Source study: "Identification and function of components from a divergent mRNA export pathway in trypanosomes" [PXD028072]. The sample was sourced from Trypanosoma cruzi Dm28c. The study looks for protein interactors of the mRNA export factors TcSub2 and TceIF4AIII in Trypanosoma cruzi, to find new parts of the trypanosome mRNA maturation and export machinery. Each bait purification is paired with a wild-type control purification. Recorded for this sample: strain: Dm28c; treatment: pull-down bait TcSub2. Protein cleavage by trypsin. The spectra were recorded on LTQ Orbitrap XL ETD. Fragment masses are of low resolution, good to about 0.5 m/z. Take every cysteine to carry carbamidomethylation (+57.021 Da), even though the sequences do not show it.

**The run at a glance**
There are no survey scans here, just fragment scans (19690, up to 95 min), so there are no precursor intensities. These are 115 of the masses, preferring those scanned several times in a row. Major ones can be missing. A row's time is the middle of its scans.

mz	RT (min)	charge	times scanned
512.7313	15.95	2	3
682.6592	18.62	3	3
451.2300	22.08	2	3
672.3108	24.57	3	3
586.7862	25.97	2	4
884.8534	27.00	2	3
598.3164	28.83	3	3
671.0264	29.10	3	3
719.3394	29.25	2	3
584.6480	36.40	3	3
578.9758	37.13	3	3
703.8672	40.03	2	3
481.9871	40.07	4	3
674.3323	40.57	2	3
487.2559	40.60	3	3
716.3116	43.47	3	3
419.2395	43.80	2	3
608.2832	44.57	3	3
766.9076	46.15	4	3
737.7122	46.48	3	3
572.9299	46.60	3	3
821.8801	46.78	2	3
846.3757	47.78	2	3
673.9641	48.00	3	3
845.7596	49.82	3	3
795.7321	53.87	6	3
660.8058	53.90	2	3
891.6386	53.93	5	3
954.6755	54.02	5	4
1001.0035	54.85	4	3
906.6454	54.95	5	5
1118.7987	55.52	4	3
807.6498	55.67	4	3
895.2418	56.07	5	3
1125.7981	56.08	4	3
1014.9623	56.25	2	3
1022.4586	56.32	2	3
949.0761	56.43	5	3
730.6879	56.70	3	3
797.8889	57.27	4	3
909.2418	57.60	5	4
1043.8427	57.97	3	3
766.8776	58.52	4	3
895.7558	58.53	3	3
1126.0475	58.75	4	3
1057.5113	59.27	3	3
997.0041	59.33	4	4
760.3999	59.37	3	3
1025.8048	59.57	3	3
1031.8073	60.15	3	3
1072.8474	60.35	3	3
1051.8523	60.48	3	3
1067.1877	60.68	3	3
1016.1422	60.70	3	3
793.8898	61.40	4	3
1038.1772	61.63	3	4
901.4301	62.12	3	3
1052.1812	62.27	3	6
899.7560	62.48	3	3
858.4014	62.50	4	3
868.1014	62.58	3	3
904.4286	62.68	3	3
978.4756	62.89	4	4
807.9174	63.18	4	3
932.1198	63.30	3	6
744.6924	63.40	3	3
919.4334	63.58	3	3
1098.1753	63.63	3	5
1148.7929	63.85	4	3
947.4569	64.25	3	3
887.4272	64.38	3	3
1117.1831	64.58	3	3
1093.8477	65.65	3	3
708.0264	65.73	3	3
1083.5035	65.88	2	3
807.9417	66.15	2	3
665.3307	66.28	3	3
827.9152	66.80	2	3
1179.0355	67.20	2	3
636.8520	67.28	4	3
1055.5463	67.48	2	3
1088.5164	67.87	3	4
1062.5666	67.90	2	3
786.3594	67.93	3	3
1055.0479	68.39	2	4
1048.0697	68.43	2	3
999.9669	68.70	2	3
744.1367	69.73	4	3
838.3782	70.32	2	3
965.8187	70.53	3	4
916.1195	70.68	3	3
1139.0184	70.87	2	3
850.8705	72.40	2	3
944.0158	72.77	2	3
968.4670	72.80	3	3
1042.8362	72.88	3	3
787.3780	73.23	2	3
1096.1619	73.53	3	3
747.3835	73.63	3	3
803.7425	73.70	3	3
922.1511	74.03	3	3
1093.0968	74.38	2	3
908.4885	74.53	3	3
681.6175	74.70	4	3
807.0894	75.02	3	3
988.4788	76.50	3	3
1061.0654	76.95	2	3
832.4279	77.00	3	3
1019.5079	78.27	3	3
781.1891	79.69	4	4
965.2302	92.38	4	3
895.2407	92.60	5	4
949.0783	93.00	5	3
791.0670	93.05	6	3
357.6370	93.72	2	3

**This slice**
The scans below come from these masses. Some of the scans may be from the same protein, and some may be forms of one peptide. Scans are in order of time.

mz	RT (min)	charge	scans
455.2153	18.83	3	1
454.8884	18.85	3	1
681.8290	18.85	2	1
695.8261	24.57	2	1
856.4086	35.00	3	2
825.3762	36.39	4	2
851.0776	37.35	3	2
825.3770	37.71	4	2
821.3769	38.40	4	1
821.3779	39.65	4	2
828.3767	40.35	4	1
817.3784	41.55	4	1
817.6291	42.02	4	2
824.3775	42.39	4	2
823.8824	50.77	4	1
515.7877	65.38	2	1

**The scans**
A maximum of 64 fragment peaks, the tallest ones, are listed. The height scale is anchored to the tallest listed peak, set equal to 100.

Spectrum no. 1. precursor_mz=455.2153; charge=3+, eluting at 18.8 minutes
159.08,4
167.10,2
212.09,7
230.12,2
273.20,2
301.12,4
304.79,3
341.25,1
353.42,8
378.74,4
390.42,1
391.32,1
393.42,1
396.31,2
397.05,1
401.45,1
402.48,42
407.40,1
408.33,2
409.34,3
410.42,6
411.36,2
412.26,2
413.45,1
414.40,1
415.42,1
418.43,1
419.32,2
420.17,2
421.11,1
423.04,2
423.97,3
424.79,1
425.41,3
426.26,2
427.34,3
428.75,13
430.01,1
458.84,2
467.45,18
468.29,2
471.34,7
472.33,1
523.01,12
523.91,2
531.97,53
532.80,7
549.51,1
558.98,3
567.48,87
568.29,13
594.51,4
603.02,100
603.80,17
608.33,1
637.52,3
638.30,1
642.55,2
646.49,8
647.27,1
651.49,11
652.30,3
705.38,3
Ranking:
1. ASAAEN[Deamidated]NPHPAQR [65%]
2. ASAAENN[Deamidated]PHPAQR [35%]
Same sequence; the site is what is uncertain.
Assigned peaks for the leading candidate: [(603.02, "y11++"), (567.48, "y10++"), (402.48, "y11+++"), (467.45, "y8++"), (353.42, "y6++"), (212.09, "b3-H2O"), (471.34, "y4"), (410.42, "y7++"), (301.12, "b4"), (159.08, "b2"), (705.38, "y6"), (412.26, "b5-H2O"), (230.12, "b3"), (472.33, "y4 iso1")]

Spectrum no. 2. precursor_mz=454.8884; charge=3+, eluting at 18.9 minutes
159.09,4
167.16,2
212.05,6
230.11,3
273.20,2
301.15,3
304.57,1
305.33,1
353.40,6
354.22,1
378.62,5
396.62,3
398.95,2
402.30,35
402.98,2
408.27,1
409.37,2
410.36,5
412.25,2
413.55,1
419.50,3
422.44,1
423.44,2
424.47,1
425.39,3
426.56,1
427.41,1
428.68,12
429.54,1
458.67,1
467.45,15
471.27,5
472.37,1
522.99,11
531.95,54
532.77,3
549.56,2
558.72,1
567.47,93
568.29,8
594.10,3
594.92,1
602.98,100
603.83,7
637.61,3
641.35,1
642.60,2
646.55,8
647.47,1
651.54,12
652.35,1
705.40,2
Ranking:
1. ASAAENNPHPAQR [99%]
Assigned peaks: [(602.98, "y11++"), (567.47, "y10++"), (531.95, "y9++"), (402.30, "y11+++"), (467.45, "y8++"), (522.99, "y9-H2O++"), (646.55, "y12++"), (212.05, "b3-H2O"), (353.40, "y6++"), (410.36, "y7++"), (471.27, "y4"), (159.09, "b2"), (230.11, "b3"), (301.15, "b4"), (705.40, "y6"), (412.25, "b5-H2O"), (472.37, "y4 iso1")]

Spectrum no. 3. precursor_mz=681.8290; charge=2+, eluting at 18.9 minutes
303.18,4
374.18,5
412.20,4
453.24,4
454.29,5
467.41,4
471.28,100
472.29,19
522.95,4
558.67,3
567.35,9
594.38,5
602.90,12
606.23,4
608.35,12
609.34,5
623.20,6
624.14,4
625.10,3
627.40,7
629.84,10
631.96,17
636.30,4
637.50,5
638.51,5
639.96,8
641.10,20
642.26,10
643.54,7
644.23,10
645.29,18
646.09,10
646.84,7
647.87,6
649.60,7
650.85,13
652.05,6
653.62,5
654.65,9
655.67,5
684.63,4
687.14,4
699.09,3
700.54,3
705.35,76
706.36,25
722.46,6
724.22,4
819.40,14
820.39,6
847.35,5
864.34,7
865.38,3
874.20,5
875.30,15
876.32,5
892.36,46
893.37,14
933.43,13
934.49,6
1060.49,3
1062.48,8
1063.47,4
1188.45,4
Same neutral mass as scan 2, at another charge and at about the same time. Shared peaks include that scan's y4, y6, y10++ and y11++.
Ranking:
1. ASAAENNPHPAQR [99%]
Assigned peaks: [(471.28, "y4"), (705.35, "y6"), (892.36, "b9"), (706.36, "y6 iso1"), (472.29, "y4 iso1"), (875.30, "b9-NH3"), (893.37, "b9 iso1"), (819.40, "y7"), (933.43, "y8"), (602.90, "y11++"), (608.35, "y5"), (567.35, "y10++"), (1062.48, "y9"), (864.34, "a9"), (934.49, "y8 iso1"), (820.39, "y7 iso1"), (609.34, "y5 iso1"), (454.29, "y4-NH3"), (876.32, "b9-NH3 iso1"), (374.18, "y3"), (1063.47, "y9 iso1"), (1188.45, "b12"), (412.20, "b5-H2O"), (303.18, "y2"), (453.24, "y4-H2O"), (1060.49, "b11")]

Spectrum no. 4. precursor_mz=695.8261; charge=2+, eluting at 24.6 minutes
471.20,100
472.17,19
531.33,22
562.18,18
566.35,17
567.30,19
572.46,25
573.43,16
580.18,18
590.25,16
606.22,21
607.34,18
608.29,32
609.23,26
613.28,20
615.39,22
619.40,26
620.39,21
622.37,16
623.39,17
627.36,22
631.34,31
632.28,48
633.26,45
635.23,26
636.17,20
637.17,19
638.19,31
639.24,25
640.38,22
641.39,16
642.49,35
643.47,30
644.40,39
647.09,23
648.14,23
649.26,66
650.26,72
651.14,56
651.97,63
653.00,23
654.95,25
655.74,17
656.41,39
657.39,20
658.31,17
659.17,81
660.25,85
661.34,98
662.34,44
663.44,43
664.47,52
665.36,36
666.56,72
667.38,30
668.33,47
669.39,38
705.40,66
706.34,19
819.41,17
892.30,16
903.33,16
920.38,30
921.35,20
Compared with scan 3, this peptide measures about 27.99 Da heavier. The peaks in common include scan 3's y4, y5, y6 and y7. Shifted by that mass: scan 3's b9 to 920.38.
Ranking:
1. AS[Formyl]AAENNPHPAQR [80%]
Assigned peaks: [(471.20, "y4"), (660.25, "y12++"), (705.40, "y6"), (608.29, "y5"), (920.38, "b9"), (921.35, "b9 iso1"), (472.17, "y4 iso1"), (706.34, "y6 iso1"), (819.41, "y7"), (590.25, "y5-H2O"), (903.33, "b9-NH3")]

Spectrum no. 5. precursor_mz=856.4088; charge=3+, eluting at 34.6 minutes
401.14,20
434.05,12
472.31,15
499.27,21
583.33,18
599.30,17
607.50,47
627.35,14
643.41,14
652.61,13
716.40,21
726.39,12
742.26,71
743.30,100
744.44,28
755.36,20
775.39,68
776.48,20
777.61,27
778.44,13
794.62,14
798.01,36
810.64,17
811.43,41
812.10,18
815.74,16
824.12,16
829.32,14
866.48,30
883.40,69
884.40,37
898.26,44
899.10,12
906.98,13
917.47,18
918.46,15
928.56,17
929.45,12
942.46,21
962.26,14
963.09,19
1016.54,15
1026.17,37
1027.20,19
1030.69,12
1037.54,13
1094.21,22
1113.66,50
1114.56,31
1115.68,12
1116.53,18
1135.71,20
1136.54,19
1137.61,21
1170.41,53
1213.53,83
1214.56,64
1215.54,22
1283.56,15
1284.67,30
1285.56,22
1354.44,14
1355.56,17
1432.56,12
Ranking:
1. PMAAQQQQPGVM[Oxidation]APTSGQPHQFSK [99%]
Assigned peaks: [(743.30, "y6"), (1213.53, "y11"), (883.40, "b8"), (1214.56, "y11 iso1"), (1170.41, "y22++"), (607.50, "y11++"), (811.43, "b16-H2O++"), (884.40, "b8 iso1"), (1284.67, "y12"), (744.44, "y6 iso1"), (1285.56, "y12 iso1"), (1094.21, "b21++"), (499.27, "b5"), (716.40, "y13++"), (755.36, "b7"), (1116.53, "y10"), (599.30, "a6 or y17-H2O+++"), (928.56, "y8"), (1283.56, "b12"), (794.62, "y15++"), (627.35, "b6"), (906.98, "y17++"), (1037.54, "b10"), (929.45, "y8 iso1"), (726.39, "b14++ or y6-NH3")]

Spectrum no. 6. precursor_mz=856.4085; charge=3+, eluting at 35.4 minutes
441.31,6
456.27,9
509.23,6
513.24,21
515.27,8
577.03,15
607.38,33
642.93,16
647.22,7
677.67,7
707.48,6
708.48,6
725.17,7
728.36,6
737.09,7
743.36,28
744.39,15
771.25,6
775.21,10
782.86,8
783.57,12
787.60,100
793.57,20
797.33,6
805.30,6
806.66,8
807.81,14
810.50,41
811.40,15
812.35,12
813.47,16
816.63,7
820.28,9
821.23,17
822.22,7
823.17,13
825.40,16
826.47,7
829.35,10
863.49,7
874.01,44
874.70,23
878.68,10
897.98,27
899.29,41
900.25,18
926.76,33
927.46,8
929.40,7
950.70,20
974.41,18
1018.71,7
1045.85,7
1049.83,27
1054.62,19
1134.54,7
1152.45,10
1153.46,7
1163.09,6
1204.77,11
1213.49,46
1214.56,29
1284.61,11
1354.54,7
Same precursor as scan 5. A modification may sit on another residue here, which would move the fragments between the two sites. Recurring here: that scan's y6, y11, y11++ and y12.
Ranking:
1. PM[Oxidation]AAQQQQPGVMAPTSGQPHQFSK [90%]
Assigned peaks: [(1213.49, "y11"), (899.29, "b8"), (607.38, "y11++"), (1214.56, "y11 iso1"), (743.36, "y6"), (900.25, "b8 iso1"), (642.93, "y12++"), (744.39, "y6 iso1"), (1284.61, "y12"), (1152.45, "b11"), (775.21, "y22+++"), (820.28, "b16++"), (515.27, "b5"), (1134.54, "b11-H2O"), (1354.54, "b13"), (677.67, "b13++"), (1153.46, "b11 iso1"), (509.23, "y4"), (771.25, "b7")]

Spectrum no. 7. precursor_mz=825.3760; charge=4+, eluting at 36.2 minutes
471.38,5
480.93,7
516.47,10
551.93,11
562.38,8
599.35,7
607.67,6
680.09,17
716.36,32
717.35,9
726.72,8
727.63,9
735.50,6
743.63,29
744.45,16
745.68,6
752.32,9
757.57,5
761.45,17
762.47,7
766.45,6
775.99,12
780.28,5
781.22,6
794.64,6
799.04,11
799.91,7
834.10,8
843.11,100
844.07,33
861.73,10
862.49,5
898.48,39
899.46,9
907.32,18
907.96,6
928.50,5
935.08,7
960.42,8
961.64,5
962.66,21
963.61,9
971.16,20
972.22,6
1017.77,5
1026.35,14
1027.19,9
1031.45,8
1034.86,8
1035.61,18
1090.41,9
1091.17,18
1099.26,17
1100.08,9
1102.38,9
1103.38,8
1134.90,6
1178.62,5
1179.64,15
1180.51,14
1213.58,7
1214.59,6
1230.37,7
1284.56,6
Ranking:
1. M[Oxidation]FAHGGDPMAAQQQQPGVM[Oxidation]APTSGQPHQFSK [50%]
2. MFAHGGDPM[Oxidation]AAQQQQPGVM[Oxidation]APTSGQPHQFSK [40%]
Same sequence; the site is what is uncertain.
Assigned peaks for the leading candidate: [(843.11, "y16++"), (716.36, "y13++"), (743.63, "y6 or b14++"), (971.16, "y18++"), (907.32, "y17++"), (1099.26, "y20++"), (680.09, "b13++"), (799.04, "b15-H2O++"), (551.93, "b11++"), (516.47, "b10++"), (1102.38, "b11"), (1103.38, "b11 iso1"), (960.42, "b9"), (1031.45, "b10"), (1213.58, "y11"), (1230.37, "b12"), (480.93, "b9++"), (794.64, "y15++"), (1284.56, "y12"), (928.50, "y8")]

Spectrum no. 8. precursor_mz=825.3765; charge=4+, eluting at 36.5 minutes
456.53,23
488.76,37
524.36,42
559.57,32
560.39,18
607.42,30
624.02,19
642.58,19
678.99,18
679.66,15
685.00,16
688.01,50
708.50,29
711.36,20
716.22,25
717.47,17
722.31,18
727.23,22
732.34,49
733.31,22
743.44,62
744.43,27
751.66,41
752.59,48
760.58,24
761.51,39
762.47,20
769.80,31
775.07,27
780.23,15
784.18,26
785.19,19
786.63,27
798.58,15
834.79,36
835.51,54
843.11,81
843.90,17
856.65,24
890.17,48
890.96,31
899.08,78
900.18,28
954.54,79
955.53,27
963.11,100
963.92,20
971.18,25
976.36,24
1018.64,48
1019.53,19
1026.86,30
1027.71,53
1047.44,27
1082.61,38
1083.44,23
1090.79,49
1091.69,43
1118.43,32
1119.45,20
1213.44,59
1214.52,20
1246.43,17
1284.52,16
Against scan 5, the neutral mass is about 731.27 Da heavier. Recurring here: that scan's y6, y11 and y11++.
Ranking:
1. M[Oxidation]FAHGGDPM[Oxidation]AAQQQQPGVMAPTSGQPHQFSK [99%]
Assigned peaks: [(963.11, "y18++"), (899.08, "y17++"), (743.44, "y6"), (1213.44, "y11"), (688.01, "b13++"), (732.34, "b7"), (524.36, "b10++"), (751.66, "y21+++ or b14++"), (488.76, "b9++"), (834.79, "y16++"), (1118.43, "b11"), (607.42, "y11++"), (1026.86, "y19++"), (708.50, "y13++"), (1047.44, "b10"), (786.63, "y15++"), (744.43, "y6 iso1"), (856.65, "y24+++"), (976.36, "b9"), (733.31, "b7 iso1"), (1119.45, "b11 iso1"), (624.02, "b12++"), (1246.43, "b12"), (1284.52, "y12 or y24++")]

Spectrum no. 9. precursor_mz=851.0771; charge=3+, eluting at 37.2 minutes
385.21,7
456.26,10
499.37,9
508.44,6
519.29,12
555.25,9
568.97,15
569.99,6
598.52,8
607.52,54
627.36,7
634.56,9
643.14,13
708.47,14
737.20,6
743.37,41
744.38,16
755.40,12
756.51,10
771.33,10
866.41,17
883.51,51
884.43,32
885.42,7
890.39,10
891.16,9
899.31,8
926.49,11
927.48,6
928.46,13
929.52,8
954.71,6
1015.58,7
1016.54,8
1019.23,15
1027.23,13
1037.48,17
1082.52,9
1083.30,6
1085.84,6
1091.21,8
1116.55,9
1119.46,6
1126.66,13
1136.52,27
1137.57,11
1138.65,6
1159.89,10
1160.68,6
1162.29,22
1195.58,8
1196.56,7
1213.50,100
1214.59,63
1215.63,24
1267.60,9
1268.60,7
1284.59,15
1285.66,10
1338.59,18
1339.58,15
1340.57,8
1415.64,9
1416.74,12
Against scan 6, the neutral mass is about 15.99 Da lighter. The peaks in common include that scan's y6, y11, y11++, y12 and y12++. Shifted by that mass: that scan's b7 to 755.40, b8 to 883.51, b11 to 1136.52, b13 to 1338.59.
Ranking:
1. PMAAQQQQPGVMAPTSGQPHQFSK [99%]
Assigned peaks: [(1213.50, "y11"), (1214.59, "y11 iso1"), (607.52, "y11++"), (883.51, "b8"), (743.37, "y6"), (884.43, "b8 iso1"), (1136.52, "b11"), (1162.29, "y22++"), (1338.59, "b13"), (1037.48, "b10"), (866.41, "b8-NH3"), (744.38, "y6 iso1"), (1284.59, "y12"), (1339.58, "b13 iso1"), (568.97, "b11++"), (708.47, "y13++"), (643.14, "y12++"), (928.46, "y8"), (1126.66, "y21++"), (1027.23, "y19++"), (755.40, "b7"), (1137.57, "b11 iso1"), (1285.66, "y12 iso1"), (1159.89, "b22++"), (1415.64, "y13"), (1267.60, "b12"), (1116.55, "y10"), (929.52, "y8 iso1"), (899.31, "y17++"), (1195.58, "y11-H2O"), (1091.21, "y20++"), (627.36, "b6"), (1268.60, "b12 iso1"), (1015.58, "y9"), (508.44, "y9++"), (1119.46, "b11-NH3")]

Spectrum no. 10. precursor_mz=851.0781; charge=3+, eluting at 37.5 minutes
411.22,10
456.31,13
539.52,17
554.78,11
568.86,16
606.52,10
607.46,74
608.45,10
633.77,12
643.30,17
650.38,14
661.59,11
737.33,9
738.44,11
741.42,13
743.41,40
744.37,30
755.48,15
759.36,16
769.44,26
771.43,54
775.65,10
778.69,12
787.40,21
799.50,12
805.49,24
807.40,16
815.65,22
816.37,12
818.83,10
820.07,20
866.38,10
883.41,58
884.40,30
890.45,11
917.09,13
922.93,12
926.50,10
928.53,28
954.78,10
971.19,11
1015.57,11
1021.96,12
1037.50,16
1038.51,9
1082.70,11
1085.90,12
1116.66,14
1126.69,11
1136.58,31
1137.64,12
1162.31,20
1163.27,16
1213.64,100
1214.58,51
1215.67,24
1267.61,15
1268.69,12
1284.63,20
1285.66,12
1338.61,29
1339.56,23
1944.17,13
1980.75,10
Same precursor as scan 9 and at about the same time. Recurring here: that scan's y9, y10, y11, y11++, y12, y12++, y21++ and y22++.
Ranking:
1. PMAAQQQQPGVMAPTSGQPHQFSK [99%]
Assigned peaks: [(1213.64, "y11"), (607.46, "y11++"), (883.41, "b8"), (1214.58, "y11 iso1"), (743.41, "y6"), (1136.58, "b11"), (884.40, "b8 iso1"), (1338.61, "b13"), (928.53, "y8"), (1339.56, "b13 iso1"), (1162.31, "y22++"), (1284.63, "y12"), (643.30, "y12++"), (1037.50, "b10"), (1267.61, "b12"), (755.48, "b7"), (1116.66, "y10"), (1137.64, "b11 iso1"), (1285.66, "y12 iso1"), (1021.96, "b20++"), (1268.69, "b12 iso1"), (1085.90, "b21++"), (1126.69, "y21++"), (738.44, "b7-NH3"), (1015.57, "y9"), (866.38, "b8-NH3"), (818.83, "y23+++"), (737.33, "b7-H2O"), (1038.51, "b10 iso1")]

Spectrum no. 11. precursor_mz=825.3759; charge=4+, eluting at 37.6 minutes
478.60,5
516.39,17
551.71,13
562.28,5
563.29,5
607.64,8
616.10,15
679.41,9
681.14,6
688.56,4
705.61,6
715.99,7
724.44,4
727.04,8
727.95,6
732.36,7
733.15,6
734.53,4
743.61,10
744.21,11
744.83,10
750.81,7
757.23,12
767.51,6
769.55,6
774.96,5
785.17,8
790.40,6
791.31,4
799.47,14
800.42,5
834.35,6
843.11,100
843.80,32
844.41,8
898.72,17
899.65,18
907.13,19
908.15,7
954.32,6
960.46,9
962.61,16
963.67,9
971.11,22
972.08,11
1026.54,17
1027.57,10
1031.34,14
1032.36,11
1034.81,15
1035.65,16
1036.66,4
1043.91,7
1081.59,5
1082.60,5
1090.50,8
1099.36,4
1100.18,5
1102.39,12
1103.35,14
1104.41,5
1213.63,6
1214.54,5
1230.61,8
Compared with scan 5, the neutral mass is about 731.27 Da heavier. The peaks in common include scan 5's y11 and y17++. Moved by the same mass: scan 5's b5 to 1230.61 (b12 here).
Ranking:
1. M[Oxidation]FAHGGDPMAAQQQQPGVM[Oxidation]APTSGQPHQFSK [75%]
2. MFAHGGDPM[Oxidation]AAQQQQPGVM[Oxidation]APTSGQPHQFSK [15%]
Same sequence; the site is what is uncertain.
Assigned peaks for the leading candidate: [(843.11, "y16++"), (971.11, "y18++"), (907.13, "y17++"), (516.39, "b10++"), (616.10, "b12++"), (1031.34, "b10"), (551.71, "b11++"), (1102.39, "b11"), (1032.36, "b10 iso1"), (960.46, "b9"), (1230.61, "b12"), (732.36, "b7"), (1213.63, "y11")]

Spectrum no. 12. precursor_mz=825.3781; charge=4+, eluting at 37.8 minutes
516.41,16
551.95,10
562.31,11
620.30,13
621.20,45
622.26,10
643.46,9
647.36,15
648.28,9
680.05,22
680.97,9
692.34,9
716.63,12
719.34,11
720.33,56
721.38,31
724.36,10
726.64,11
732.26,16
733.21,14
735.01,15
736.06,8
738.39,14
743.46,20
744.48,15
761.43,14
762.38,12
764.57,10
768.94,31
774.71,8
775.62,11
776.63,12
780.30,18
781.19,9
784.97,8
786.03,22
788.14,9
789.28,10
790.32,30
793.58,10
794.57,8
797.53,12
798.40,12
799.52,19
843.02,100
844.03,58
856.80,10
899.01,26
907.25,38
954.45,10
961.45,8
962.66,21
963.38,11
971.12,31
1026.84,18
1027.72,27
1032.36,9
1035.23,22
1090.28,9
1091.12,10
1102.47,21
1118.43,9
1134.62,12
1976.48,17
Relative to scan 5, this peptide measures about 731.28 Da heavier. Shared peaks include scan 5's y6, y13++ and y17++.
Ranking:
1. M[Oxidation]FAHGGDPMAAQQQQPGVM[Oxidation]APTSGQPHQFSK [80%]
2. MFAHGGDPM[Oxidation]AAQQQQPGVM[Oxidation]APTSGQPHQFSK [10%]
Same sequence; the site is what is uncertain.
Assigned peaks for the leading candidate: [(843.02, "y16++"), (907.25, "y17++"), (971.12, "y18++"), (680.05, "b13++"), (1035.23, "y19++"), (1102.47, "b11"), (743.46, "y6"), (516.41, "b10++"), (732.26, "b7"), (1134.62, "y21++"), (716.63, "y13++"), (856.80, "b16++ or y24+++"), (551.95, "b11++"), (1090.28, "y20-H2O++")]

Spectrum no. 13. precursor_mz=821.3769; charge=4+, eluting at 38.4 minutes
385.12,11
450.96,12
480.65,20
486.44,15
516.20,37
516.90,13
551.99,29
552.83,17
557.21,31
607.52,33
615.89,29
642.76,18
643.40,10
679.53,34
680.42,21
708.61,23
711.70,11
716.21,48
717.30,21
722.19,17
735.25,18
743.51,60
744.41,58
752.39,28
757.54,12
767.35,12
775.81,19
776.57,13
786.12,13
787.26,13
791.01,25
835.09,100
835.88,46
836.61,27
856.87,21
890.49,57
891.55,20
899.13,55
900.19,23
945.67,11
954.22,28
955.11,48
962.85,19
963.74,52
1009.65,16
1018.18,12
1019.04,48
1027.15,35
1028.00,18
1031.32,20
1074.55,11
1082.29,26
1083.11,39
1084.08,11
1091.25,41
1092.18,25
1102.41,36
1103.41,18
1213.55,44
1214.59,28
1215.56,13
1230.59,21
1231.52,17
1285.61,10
Compared with scan 8, the neutral mass is about 16.00 Da lighter. Recurring here: that scan's y6, y11, y11++, y16++, y17++, y18++ and y19++. Shifted by that mass, divided by the ion's charge: scan 8's b7 to 716.21, b9++ to 480.65, b10 to 1031.32, b10++ to 516.20, b11 to 1102.41.
Ranking:
1. MFAHGGDPM[Oxidation]AAQQQQPGVMAPTSGQPHQFSK [90%]
2. M[Oxidation]FAHGGDPMAAQQQQPGVMAPTSGQPHQFSK [10%]
Same sequence; the site is what is uncertain.
Assigned peaks for the leading candidate: [(835.09, "y16++"), (743.51, "y6"), (899.13, "y17++"), (716.21, "b7"), (1213.55, "y11"), (1091.25, "y20++"), (516.20, "b10++"), (1102.41, "b11"), (1027.15, "y19++"), (607.52, "y11++"), (557.21, "y16+++"), (551.99, "b11++"), (615.89, "b12++"), (1214.59, "y11 iso1"), (1230.59, "b12"), (717.30, "b7 iso1"), (856.87, "b16++ or y24+++"), (1031.32, "b10"), (480.65, "b9++"), (962.85, "y18++"), (642.76, "y12++ or y18+++"), (1103.41, "b11 iso1"), (1231.52, "b12 iso1")]

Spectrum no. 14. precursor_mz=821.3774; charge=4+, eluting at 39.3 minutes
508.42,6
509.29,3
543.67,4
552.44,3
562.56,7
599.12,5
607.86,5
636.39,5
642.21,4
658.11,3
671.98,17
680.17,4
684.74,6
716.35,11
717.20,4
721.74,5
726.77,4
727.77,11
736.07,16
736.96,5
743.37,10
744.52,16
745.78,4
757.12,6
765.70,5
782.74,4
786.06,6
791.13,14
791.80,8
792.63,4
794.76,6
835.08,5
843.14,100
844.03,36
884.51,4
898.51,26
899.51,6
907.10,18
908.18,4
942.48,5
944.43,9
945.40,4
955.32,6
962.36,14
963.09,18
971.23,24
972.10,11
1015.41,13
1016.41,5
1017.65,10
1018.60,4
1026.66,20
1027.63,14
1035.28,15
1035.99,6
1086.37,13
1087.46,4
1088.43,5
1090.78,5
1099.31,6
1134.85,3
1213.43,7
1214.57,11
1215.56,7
Compared with scan 5, the neutral mass is about 715.28 Da heavier. Recurring here: scan 5's y6 and y17++. Moved by the same mass: that scan's b5 to 1214.57 (b12 here).
Ranking:
1. MFAHGGDPMAAQQQQPGVM[Oxidation]APTSGQPHQFSK [90%]
Assigned peaks: [(843.14, "y16++"), (971.23, "y18++"), (907.10, "y17++"), (671.98, "b13++"), (736.07, "b14++"), (1035.28, "y19++ or b20++"), (1015.41, "y9 or b10"), (1086.37, "b11"), (716.35, "b7"), (1214.57, "b12"), (743.37, "y6"), (944.43, "b9"), (1215.56, "b12 iso1"), (1087.46, "b11 iso1"), (717.20, "b7 iso1"), (945.40, "b9 iso1")]

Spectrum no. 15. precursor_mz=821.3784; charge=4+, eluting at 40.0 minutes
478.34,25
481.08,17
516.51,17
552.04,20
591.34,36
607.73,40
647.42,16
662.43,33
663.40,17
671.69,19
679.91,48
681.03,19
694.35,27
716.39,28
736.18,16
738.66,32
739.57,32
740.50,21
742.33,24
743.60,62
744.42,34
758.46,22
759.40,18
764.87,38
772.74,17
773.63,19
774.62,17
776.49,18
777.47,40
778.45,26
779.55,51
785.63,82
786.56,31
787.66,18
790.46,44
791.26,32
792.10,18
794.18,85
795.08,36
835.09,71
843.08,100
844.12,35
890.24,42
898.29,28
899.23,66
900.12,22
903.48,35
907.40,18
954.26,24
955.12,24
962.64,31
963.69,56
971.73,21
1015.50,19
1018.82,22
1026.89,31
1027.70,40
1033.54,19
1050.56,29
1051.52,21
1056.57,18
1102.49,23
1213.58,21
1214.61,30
Same precursor as scan 13, but 2 min later. Recurring here: scan 13's b7, b10++, b11, b11++, y11, y16++ and y17++.
Ranking:
1. MFAHGGDPM[Oxidation]AAQQQQPGVMAPTSGQPHQFSK [70%]
2. M[Oxidation]FAHGGDPMAAQQQQPGVMAPTSGQPHQFSK [15%]
3. MFAHGGDPMAAQQQQPGVM[Oxidation]APTSGQPHQFSK [5%]
Same sequence; the site is what is uncertain.
Assigned peaks for the leading candidate: [(835.09, "y16++"), (899.23, "y17++"), (679.91, "b13++"), (716.39, "b7"), (1102.49, "b11"), (1213.58, "y11"), (552.04, "b11++"), (1015.50, "y9"), (516.51, "b10++")]

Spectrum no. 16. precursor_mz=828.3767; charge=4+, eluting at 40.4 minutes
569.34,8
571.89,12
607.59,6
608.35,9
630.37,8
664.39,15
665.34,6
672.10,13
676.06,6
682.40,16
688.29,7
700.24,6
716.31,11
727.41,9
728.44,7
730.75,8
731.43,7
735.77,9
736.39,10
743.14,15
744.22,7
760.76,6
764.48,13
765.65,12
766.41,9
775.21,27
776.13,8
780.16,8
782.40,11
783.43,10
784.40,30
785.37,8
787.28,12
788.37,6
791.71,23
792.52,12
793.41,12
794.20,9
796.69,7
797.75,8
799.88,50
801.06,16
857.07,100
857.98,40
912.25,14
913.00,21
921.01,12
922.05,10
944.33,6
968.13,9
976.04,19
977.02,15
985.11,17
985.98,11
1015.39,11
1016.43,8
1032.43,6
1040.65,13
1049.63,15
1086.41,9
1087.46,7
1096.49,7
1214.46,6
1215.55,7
Ranking:
1. MFAHGGDPMAAQQQQPGVM[Oxidation]APTS[Formyl]GQPHQFSK [20%]
2. MFAHGGDPMAAQQQQPGVM[Oxidation]APT[Formyl]SGQPHQFSK [10%]
3. MFAHGGDPMAAQQQQPGVM[Oxidation]APTSGQPHQFS[Formyl]K [5%]
Same sequence; the site is what is uncertain.
Assigned peaks for the leading candidate: [(857.07, "y16++"), (799.88, "b15++"), (985.11, "y18++"), (921.01, "y17++"), (571.89, "y16+++"), (1015.39, "b10"), (716.31, "b7"), (1086.41, "b11"), (735.77, "b14++"), (1016.43, "b10 iso1"), (688.29, "a7"), (1087.46, "b11 iso1"), (944.33, "b9"), (1214.46, "b12")]

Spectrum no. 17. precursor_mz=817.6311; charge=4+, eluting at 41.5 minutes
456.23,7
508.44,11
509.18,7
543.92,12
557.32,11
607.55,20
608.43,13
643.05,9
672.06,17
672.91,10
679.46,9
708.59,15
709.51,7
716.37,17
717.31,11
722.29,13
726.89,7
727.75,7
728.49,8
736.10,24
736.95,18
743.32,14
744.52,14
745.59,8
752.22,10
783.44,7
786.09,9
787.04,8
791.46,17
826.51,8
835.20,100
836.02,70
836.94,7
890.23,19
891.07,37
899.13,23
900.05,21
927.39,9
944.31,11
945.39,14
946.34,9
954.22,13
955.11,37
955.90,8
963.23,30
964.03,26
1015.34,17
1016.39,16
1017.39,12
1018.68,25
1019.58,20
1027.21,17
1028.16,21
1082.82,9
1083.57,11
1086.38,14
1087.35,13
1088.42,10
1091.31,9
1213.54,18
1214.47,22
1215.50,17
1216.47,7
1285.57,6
Ranking:
1. MFAHGGDPMAAQQQQPGVMAPTSGQPHQFSK isolated at M+1 [95%]
Assigned peaks: [(835.20, "y16++"), (899.13, "y17++"), (1214.47, "b12"), (1213.54, "y11"), (1015.34, "b10"), (1215.50, "b12 iso1"), (716.37, "b7"), (1086.38, "b11"), (743.32, "y6"), (543.92, "b11++"), (508.44, "y9++ or b10++"), (944.31, "b9"), (1091.31, "y20++"), (509.18, "y4")]

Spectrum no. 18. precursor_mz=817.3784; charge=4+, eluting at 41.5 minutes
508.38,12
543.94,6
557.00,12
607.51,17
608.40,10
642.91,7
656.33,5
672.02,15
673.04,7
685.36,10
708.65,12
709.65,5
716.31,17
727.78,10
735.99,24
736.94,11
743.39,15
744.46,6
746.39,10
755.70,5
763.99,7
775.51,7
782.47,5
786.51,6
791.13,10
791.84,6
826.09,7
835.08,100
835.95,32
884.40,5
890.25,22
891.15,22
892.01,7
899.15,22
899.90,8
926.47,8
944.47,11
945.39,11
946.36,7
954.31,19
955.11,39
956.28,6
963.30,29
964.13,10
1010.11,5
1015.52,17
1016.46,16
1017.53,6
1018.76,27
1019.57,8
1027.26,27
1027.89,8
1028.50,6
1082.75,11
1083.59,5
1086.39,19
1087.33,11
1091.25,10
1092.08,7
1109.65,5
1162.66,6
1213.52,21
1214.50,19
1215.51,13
Relative to scan 13, this peptide measures about 15.99 Da lighter. The peaks in common include that scan's b7, y6, y11, y16++, y17++ and y20++. Moved by the same mass: that scan's b11 to 1086.39.
Ranking:
1. MFAHGGDPMAAQQQQPGVMAPTSGQPHQFSK [90%]
Assigned peaks: [(835.08, "y16++"), (1027.26, "y19++ or b20++"), (735.99, "b14++"), (899.15, "y17++"), (1213.52, "y11"), (1086.39, "b11"), (716.31, "b7"), (1015.52, "y9"), (672.02, "b13++"), (743.39, "y6"), (508.38, "b10++ or y9++"), (1087.33, "b11 iso1"), (944.47, "b9"), (1091.25, "y20++"), (926.47, "b18++"), (786.51, "y15++"), (744.46, "y6 iso1")]

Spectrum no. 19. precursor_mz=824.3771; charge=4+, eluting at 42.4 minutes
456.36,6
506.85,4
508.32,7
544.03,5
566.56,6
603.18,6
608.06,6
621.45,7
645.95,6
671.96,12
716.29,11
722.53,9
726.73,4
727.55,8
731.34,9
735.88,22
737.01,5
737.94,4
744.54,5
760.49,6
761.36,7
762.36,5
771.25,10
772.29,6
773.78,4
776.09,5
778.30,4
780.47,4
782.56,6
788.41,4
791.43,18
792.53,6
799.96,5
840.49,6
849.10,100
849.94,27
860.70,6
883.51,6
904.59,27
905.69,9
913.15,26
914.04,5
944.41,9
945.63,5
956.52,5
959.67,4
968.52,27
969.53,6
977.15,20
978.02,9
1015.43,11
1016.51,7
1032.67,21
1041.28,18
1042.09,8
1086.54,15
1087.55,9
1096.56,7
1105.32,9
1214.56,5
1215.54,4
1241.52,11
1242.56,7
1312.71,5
Ranking: no confident match

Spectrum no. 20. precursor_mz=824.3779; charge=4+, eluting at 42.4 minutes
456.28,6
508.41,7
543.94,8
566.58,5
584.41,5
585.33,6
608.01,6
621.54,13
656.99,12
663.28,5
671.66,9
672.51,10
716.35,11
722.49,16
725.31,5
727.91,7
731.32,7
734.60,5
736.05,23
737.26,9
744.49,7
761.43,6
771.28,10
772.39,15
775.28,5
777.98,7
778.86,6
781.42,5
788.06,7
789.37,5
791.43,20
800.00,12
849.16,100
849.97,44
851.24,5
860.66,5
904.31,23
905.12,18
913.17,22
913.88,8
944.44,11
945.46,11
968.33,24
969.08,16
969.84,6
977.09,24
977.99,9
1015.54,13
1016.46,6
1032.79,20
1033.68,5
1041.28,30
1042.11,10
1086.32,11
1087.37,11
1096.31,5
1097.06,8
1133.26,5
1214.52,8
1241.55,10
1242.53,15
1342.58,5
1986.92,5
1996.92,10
Ranking:
1. MFAHGGDPMAAQQQQPGVMAPTSGQPHQFS[Formyl]K [20%]
2. MFAHGGDPMAAQQQQPGVMAPTS[Formyl]GQPHQFSK [10%]
3. MFAHGGDPMAAQQQQPGVMAPT[Formyl]SGQPHQFSK [5%]
Same sequence; the site is what is uncertain.
Assigned peaks for the leading candidate: [(849.16, "y16++"), (1041.28, "y19++"), (977.09, "y18++"), (736.05, "b14++"), (913.17, "y17++"), (722.49, "y13++"), (621.54, "y11++"), (1015.54, "b10"), (656.99, "y12++"), (800.00, "b15++"), (716.35, "b7"), (1086.32, "b11"), (944.44, "b9"), (1241.55, "y11"), (771.28, "y6"), (671.66, "b13++"), (543.94, "b11++"), (1214.52, "b12"), (508.41, "b10++"), (1016.46, "b10 iso1"), (608.01, "b12++"), (860.66, "y24+++"), (566.58, "y16+++"), (1342.58, "b13"), (1096.31, "y20-H2O++")]

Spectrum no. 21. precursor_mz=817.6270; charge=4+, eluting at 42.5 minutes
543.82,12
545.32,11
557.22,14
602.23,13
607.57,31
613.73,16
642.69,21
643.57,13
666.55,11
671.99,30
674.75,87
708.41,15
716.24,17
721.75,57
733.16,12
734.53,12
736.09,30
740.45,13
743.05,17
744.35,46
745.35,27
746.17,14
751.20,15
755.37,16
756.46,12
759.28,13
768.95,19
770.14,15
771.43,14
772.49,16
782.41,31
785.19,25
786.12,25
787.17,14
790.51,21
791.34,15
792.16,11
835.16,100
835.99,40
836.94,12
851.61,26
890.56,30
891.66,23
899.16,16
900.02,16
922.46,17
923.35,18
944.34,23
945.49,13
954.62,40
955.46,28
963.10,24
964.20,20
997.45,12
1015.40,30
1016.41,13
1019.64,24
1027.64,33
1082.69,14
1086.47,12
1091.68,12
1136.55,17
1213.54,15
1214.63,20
Ranking:
1. MFAHGGDPMAAQQQQPGVMAPTSGQPHQFSK isolated at M+1 [35%]
2. MFAHGGDPMAAQQQQPGVMAPTSGQPHQ[Deamidated]FSK [20%]
3. MFAHGGDPMAAQQ[Deamidated]QQPGVMAPTSGQPHQFSK [10%]
4. MFAHGGDPMAAQQQ[Deamidated]QPGVMAPTSGQPHQFSK [5%]
Assigned peaks for the leading candidate: [(835.16, "y16++"), (1027.64, "b20++"), (607.57, "y11++ or b12++"), (1015.40, "y9 or b10"), (736.09, "b14++"), (671.99, "b13++"), (944.34, "b9"), (1214.63, "b12"), (716.24, "b7"), (899.16, "y17++"), (1213.54, "y11"), (945.49, "b9 iso1"), (543.82, "b11++"), (1086.47, "b11"), (997.45, "y9-H2O or b10-H2O")]

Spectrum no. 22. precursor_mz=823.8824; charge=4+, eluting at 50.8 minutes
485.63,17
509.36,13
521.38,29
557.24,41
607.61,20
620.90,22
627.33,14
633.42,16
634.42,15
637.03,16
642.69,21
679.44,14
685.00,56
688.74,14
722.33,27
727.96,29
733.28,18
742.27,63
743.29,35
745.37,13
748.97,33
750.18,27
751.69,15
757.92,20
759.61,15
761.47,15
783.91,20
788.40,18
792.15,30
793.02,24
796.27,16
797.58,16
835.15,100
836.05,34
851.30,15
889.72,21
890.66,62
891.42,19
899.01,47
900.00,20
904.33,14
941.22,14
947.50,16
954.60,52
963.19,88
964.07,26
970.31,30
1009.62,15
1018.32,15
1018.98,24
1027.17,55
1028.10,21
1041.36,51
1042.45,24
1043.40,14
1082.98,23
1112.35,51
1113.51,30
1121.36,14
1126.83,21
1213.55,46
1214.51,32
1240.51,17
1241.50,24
Ranking:
1. [Delta:H(2)C(2)]-MFAHGGDPMAAQQQQPGVMAPTSGQPHQFSK [30%]
Assigned peaks: [(835.15, "y16++"), (963.19, "y18++"), (742.27, "b7"), (685.00, "b13++ or y19+++"), (1027.17, "y19++"), (1112.35, "b11"), (1041.36, "b10"), (899.01, "y17++"), (1213.55, "y11"), (743.29, "y6"), (748.97, "b14++"), (1214.51, "y11 iso1"), (1113.51, "b11 iso1"), (970.31, "b9"), (521.38, "b10++"), (1042.45, "b10 iso1"), (620.90, "b12++"), (757.92, "y14++"), (485.63, "b9++"), (1240.51, "b12"), (627.33, "b6")]

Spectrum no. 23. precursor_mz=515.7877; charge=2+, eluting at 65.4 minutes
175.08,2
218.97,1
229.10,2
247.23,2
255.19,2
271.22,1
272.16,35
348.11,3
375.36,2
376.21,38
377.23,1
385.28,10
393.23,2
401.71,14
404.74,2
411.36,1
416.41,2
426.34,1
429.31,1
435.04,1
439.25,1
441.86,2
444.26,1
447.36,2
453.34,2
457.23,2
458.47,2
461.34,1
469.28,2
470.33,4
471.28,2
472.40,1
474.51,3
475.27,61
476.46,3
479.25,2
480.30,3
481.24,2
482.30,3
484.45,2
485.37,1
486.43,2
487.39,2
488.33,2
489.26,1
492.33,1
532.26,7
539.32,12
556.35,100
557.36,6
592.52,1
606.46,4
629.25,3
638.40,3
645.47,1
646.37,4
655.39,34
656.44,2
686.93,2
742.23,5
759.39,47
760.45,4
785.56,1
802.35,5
Ranking:
1. [Formyl]-SIFVGNLPR [85%]
Assigned peaks: [(556.35, "y5"), (475.27, "b4"), (759.39, "b7"), (376.21, "b3"), (272.16, "y2"), (655.39, "y6"), (401.71, "y7++"), (539.32, "y5-NH3"), (385.28, "y3"), (532.26, "b5"), (557.36, "y5 iso1"), (760.45, "b7 iso1"), (646.37, "b6"), (629.25, "b6-NH3"), (482.30, "y4-NH3"), (638.40, "y6-NH3"), (476.46, "b4 iso1"), (348.11, "a3"), (656.44, "y6 iso1"), (377.23, "b3 iso1")]

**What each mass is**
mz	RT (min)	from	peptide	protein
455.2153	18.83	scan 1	ASAAEN[Deamidated]NPHPAQR (site uncertain)	RRM domain-containing protein (A0A2V2VAH9)
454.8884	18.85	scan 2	ASAAENNPHPAQR	RRM domain-containing protein (A0A2V2VAH9)
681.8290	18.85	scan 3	ASAAENNPHPAQR	RRM domain-containing protein (A0A2V2VAH9)
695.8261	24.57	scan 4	AS[Formyl]AAENNPHPAQR (uncertain)	RRM domain-containing protein (A0A2V2VAH9), if the peptide is right
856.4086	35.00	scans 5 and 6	PMAAQQQQPGVM[Oxidation]APTSGQPHQFSK	RRM domain-containing protein (A0A2V2VAH9)
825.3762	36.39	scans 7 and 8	M[Oxidation]FAHGGDPM[Oxidation]AAQQQQPGVMAPTSGQPHQFSK	RRM domain-containing protein (A0A2V2VAH9)
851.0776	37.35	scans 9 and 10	PMAAQQQQPGVMAPTSGQPHQFSK	RRM domain-containing protein (A0A2V2VAH9)
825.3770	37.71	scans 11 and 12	M[Oxidation]FAHGGDPMAAQQQQPGVM[Oxidation]APTSGQPHQFSK (site uncertain)	RRM domain-containing protein (A0A2V2VAH9)
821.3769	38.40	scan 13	MFAHGGDPM[Oxidation]AAQQQQPGVMAPTSGQPHQFSK (site uncertain)	RRM domain-containing protein (A0A2V2VAH9)
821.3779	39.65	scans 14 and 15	MFAHGGDPMAAQQQQPGVM[Oxidation]APTSGQPHQFSK	RRM domain-containing protein (A0A2V2VAH9)
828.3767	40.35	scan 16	MFAHGGDPMAAQQQQPGVM[Oxidation]APTS[Formyl]GQPHQFSK (only a guess)	RRM domain-containing protein (A0A2V2VAH9), if the peptide is right
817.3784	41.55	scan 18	MFAHGGDPMAAQQQQPGVMAPTSGQPHQFSK	RRM domain-containing protein (A0A2V2VAH9)
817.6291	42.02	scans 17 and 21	MFAHGGDPMAAQQQQPGVMAPTSGQPHQFSK isolated at M+1	RRM domain-containing protein (A0A2V2VAH9)
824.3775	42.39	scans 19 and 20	MFAHGGDPMAAQQQQPGVMAPTSGQPHQFS[Formyl]K (only a guess)	RRM domain-containing protein (A0A2V2VAH9), if the peptide is right
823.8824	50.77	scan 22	[Delta:H(2)C(2)]-MFAHGGDPMAAQQQQPGVMAPTSGQPHQFSK (only a guess)	RRM domain-containing protein (A0A2V2VAH9), if the peptide is right
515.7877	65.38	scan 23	[Formyl]-SIFVGNLPR	RRM domain-containing protein (A0A2V2VAH9)

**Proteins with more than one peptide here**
- Scans 1, 2, 3, 5, 6, 7, 8, 9, 10, 11, 12, 13, 14, 15, 17, 18 and 23: 4 peptides of RRM domain-containing protein (C4B63_32g272, A0A2V2VAH9). These scans cover residues 52-64, 67-97 and 103-111 of its 182 residues. Scans 4, 16, 20, 21 and 22 may belong here too.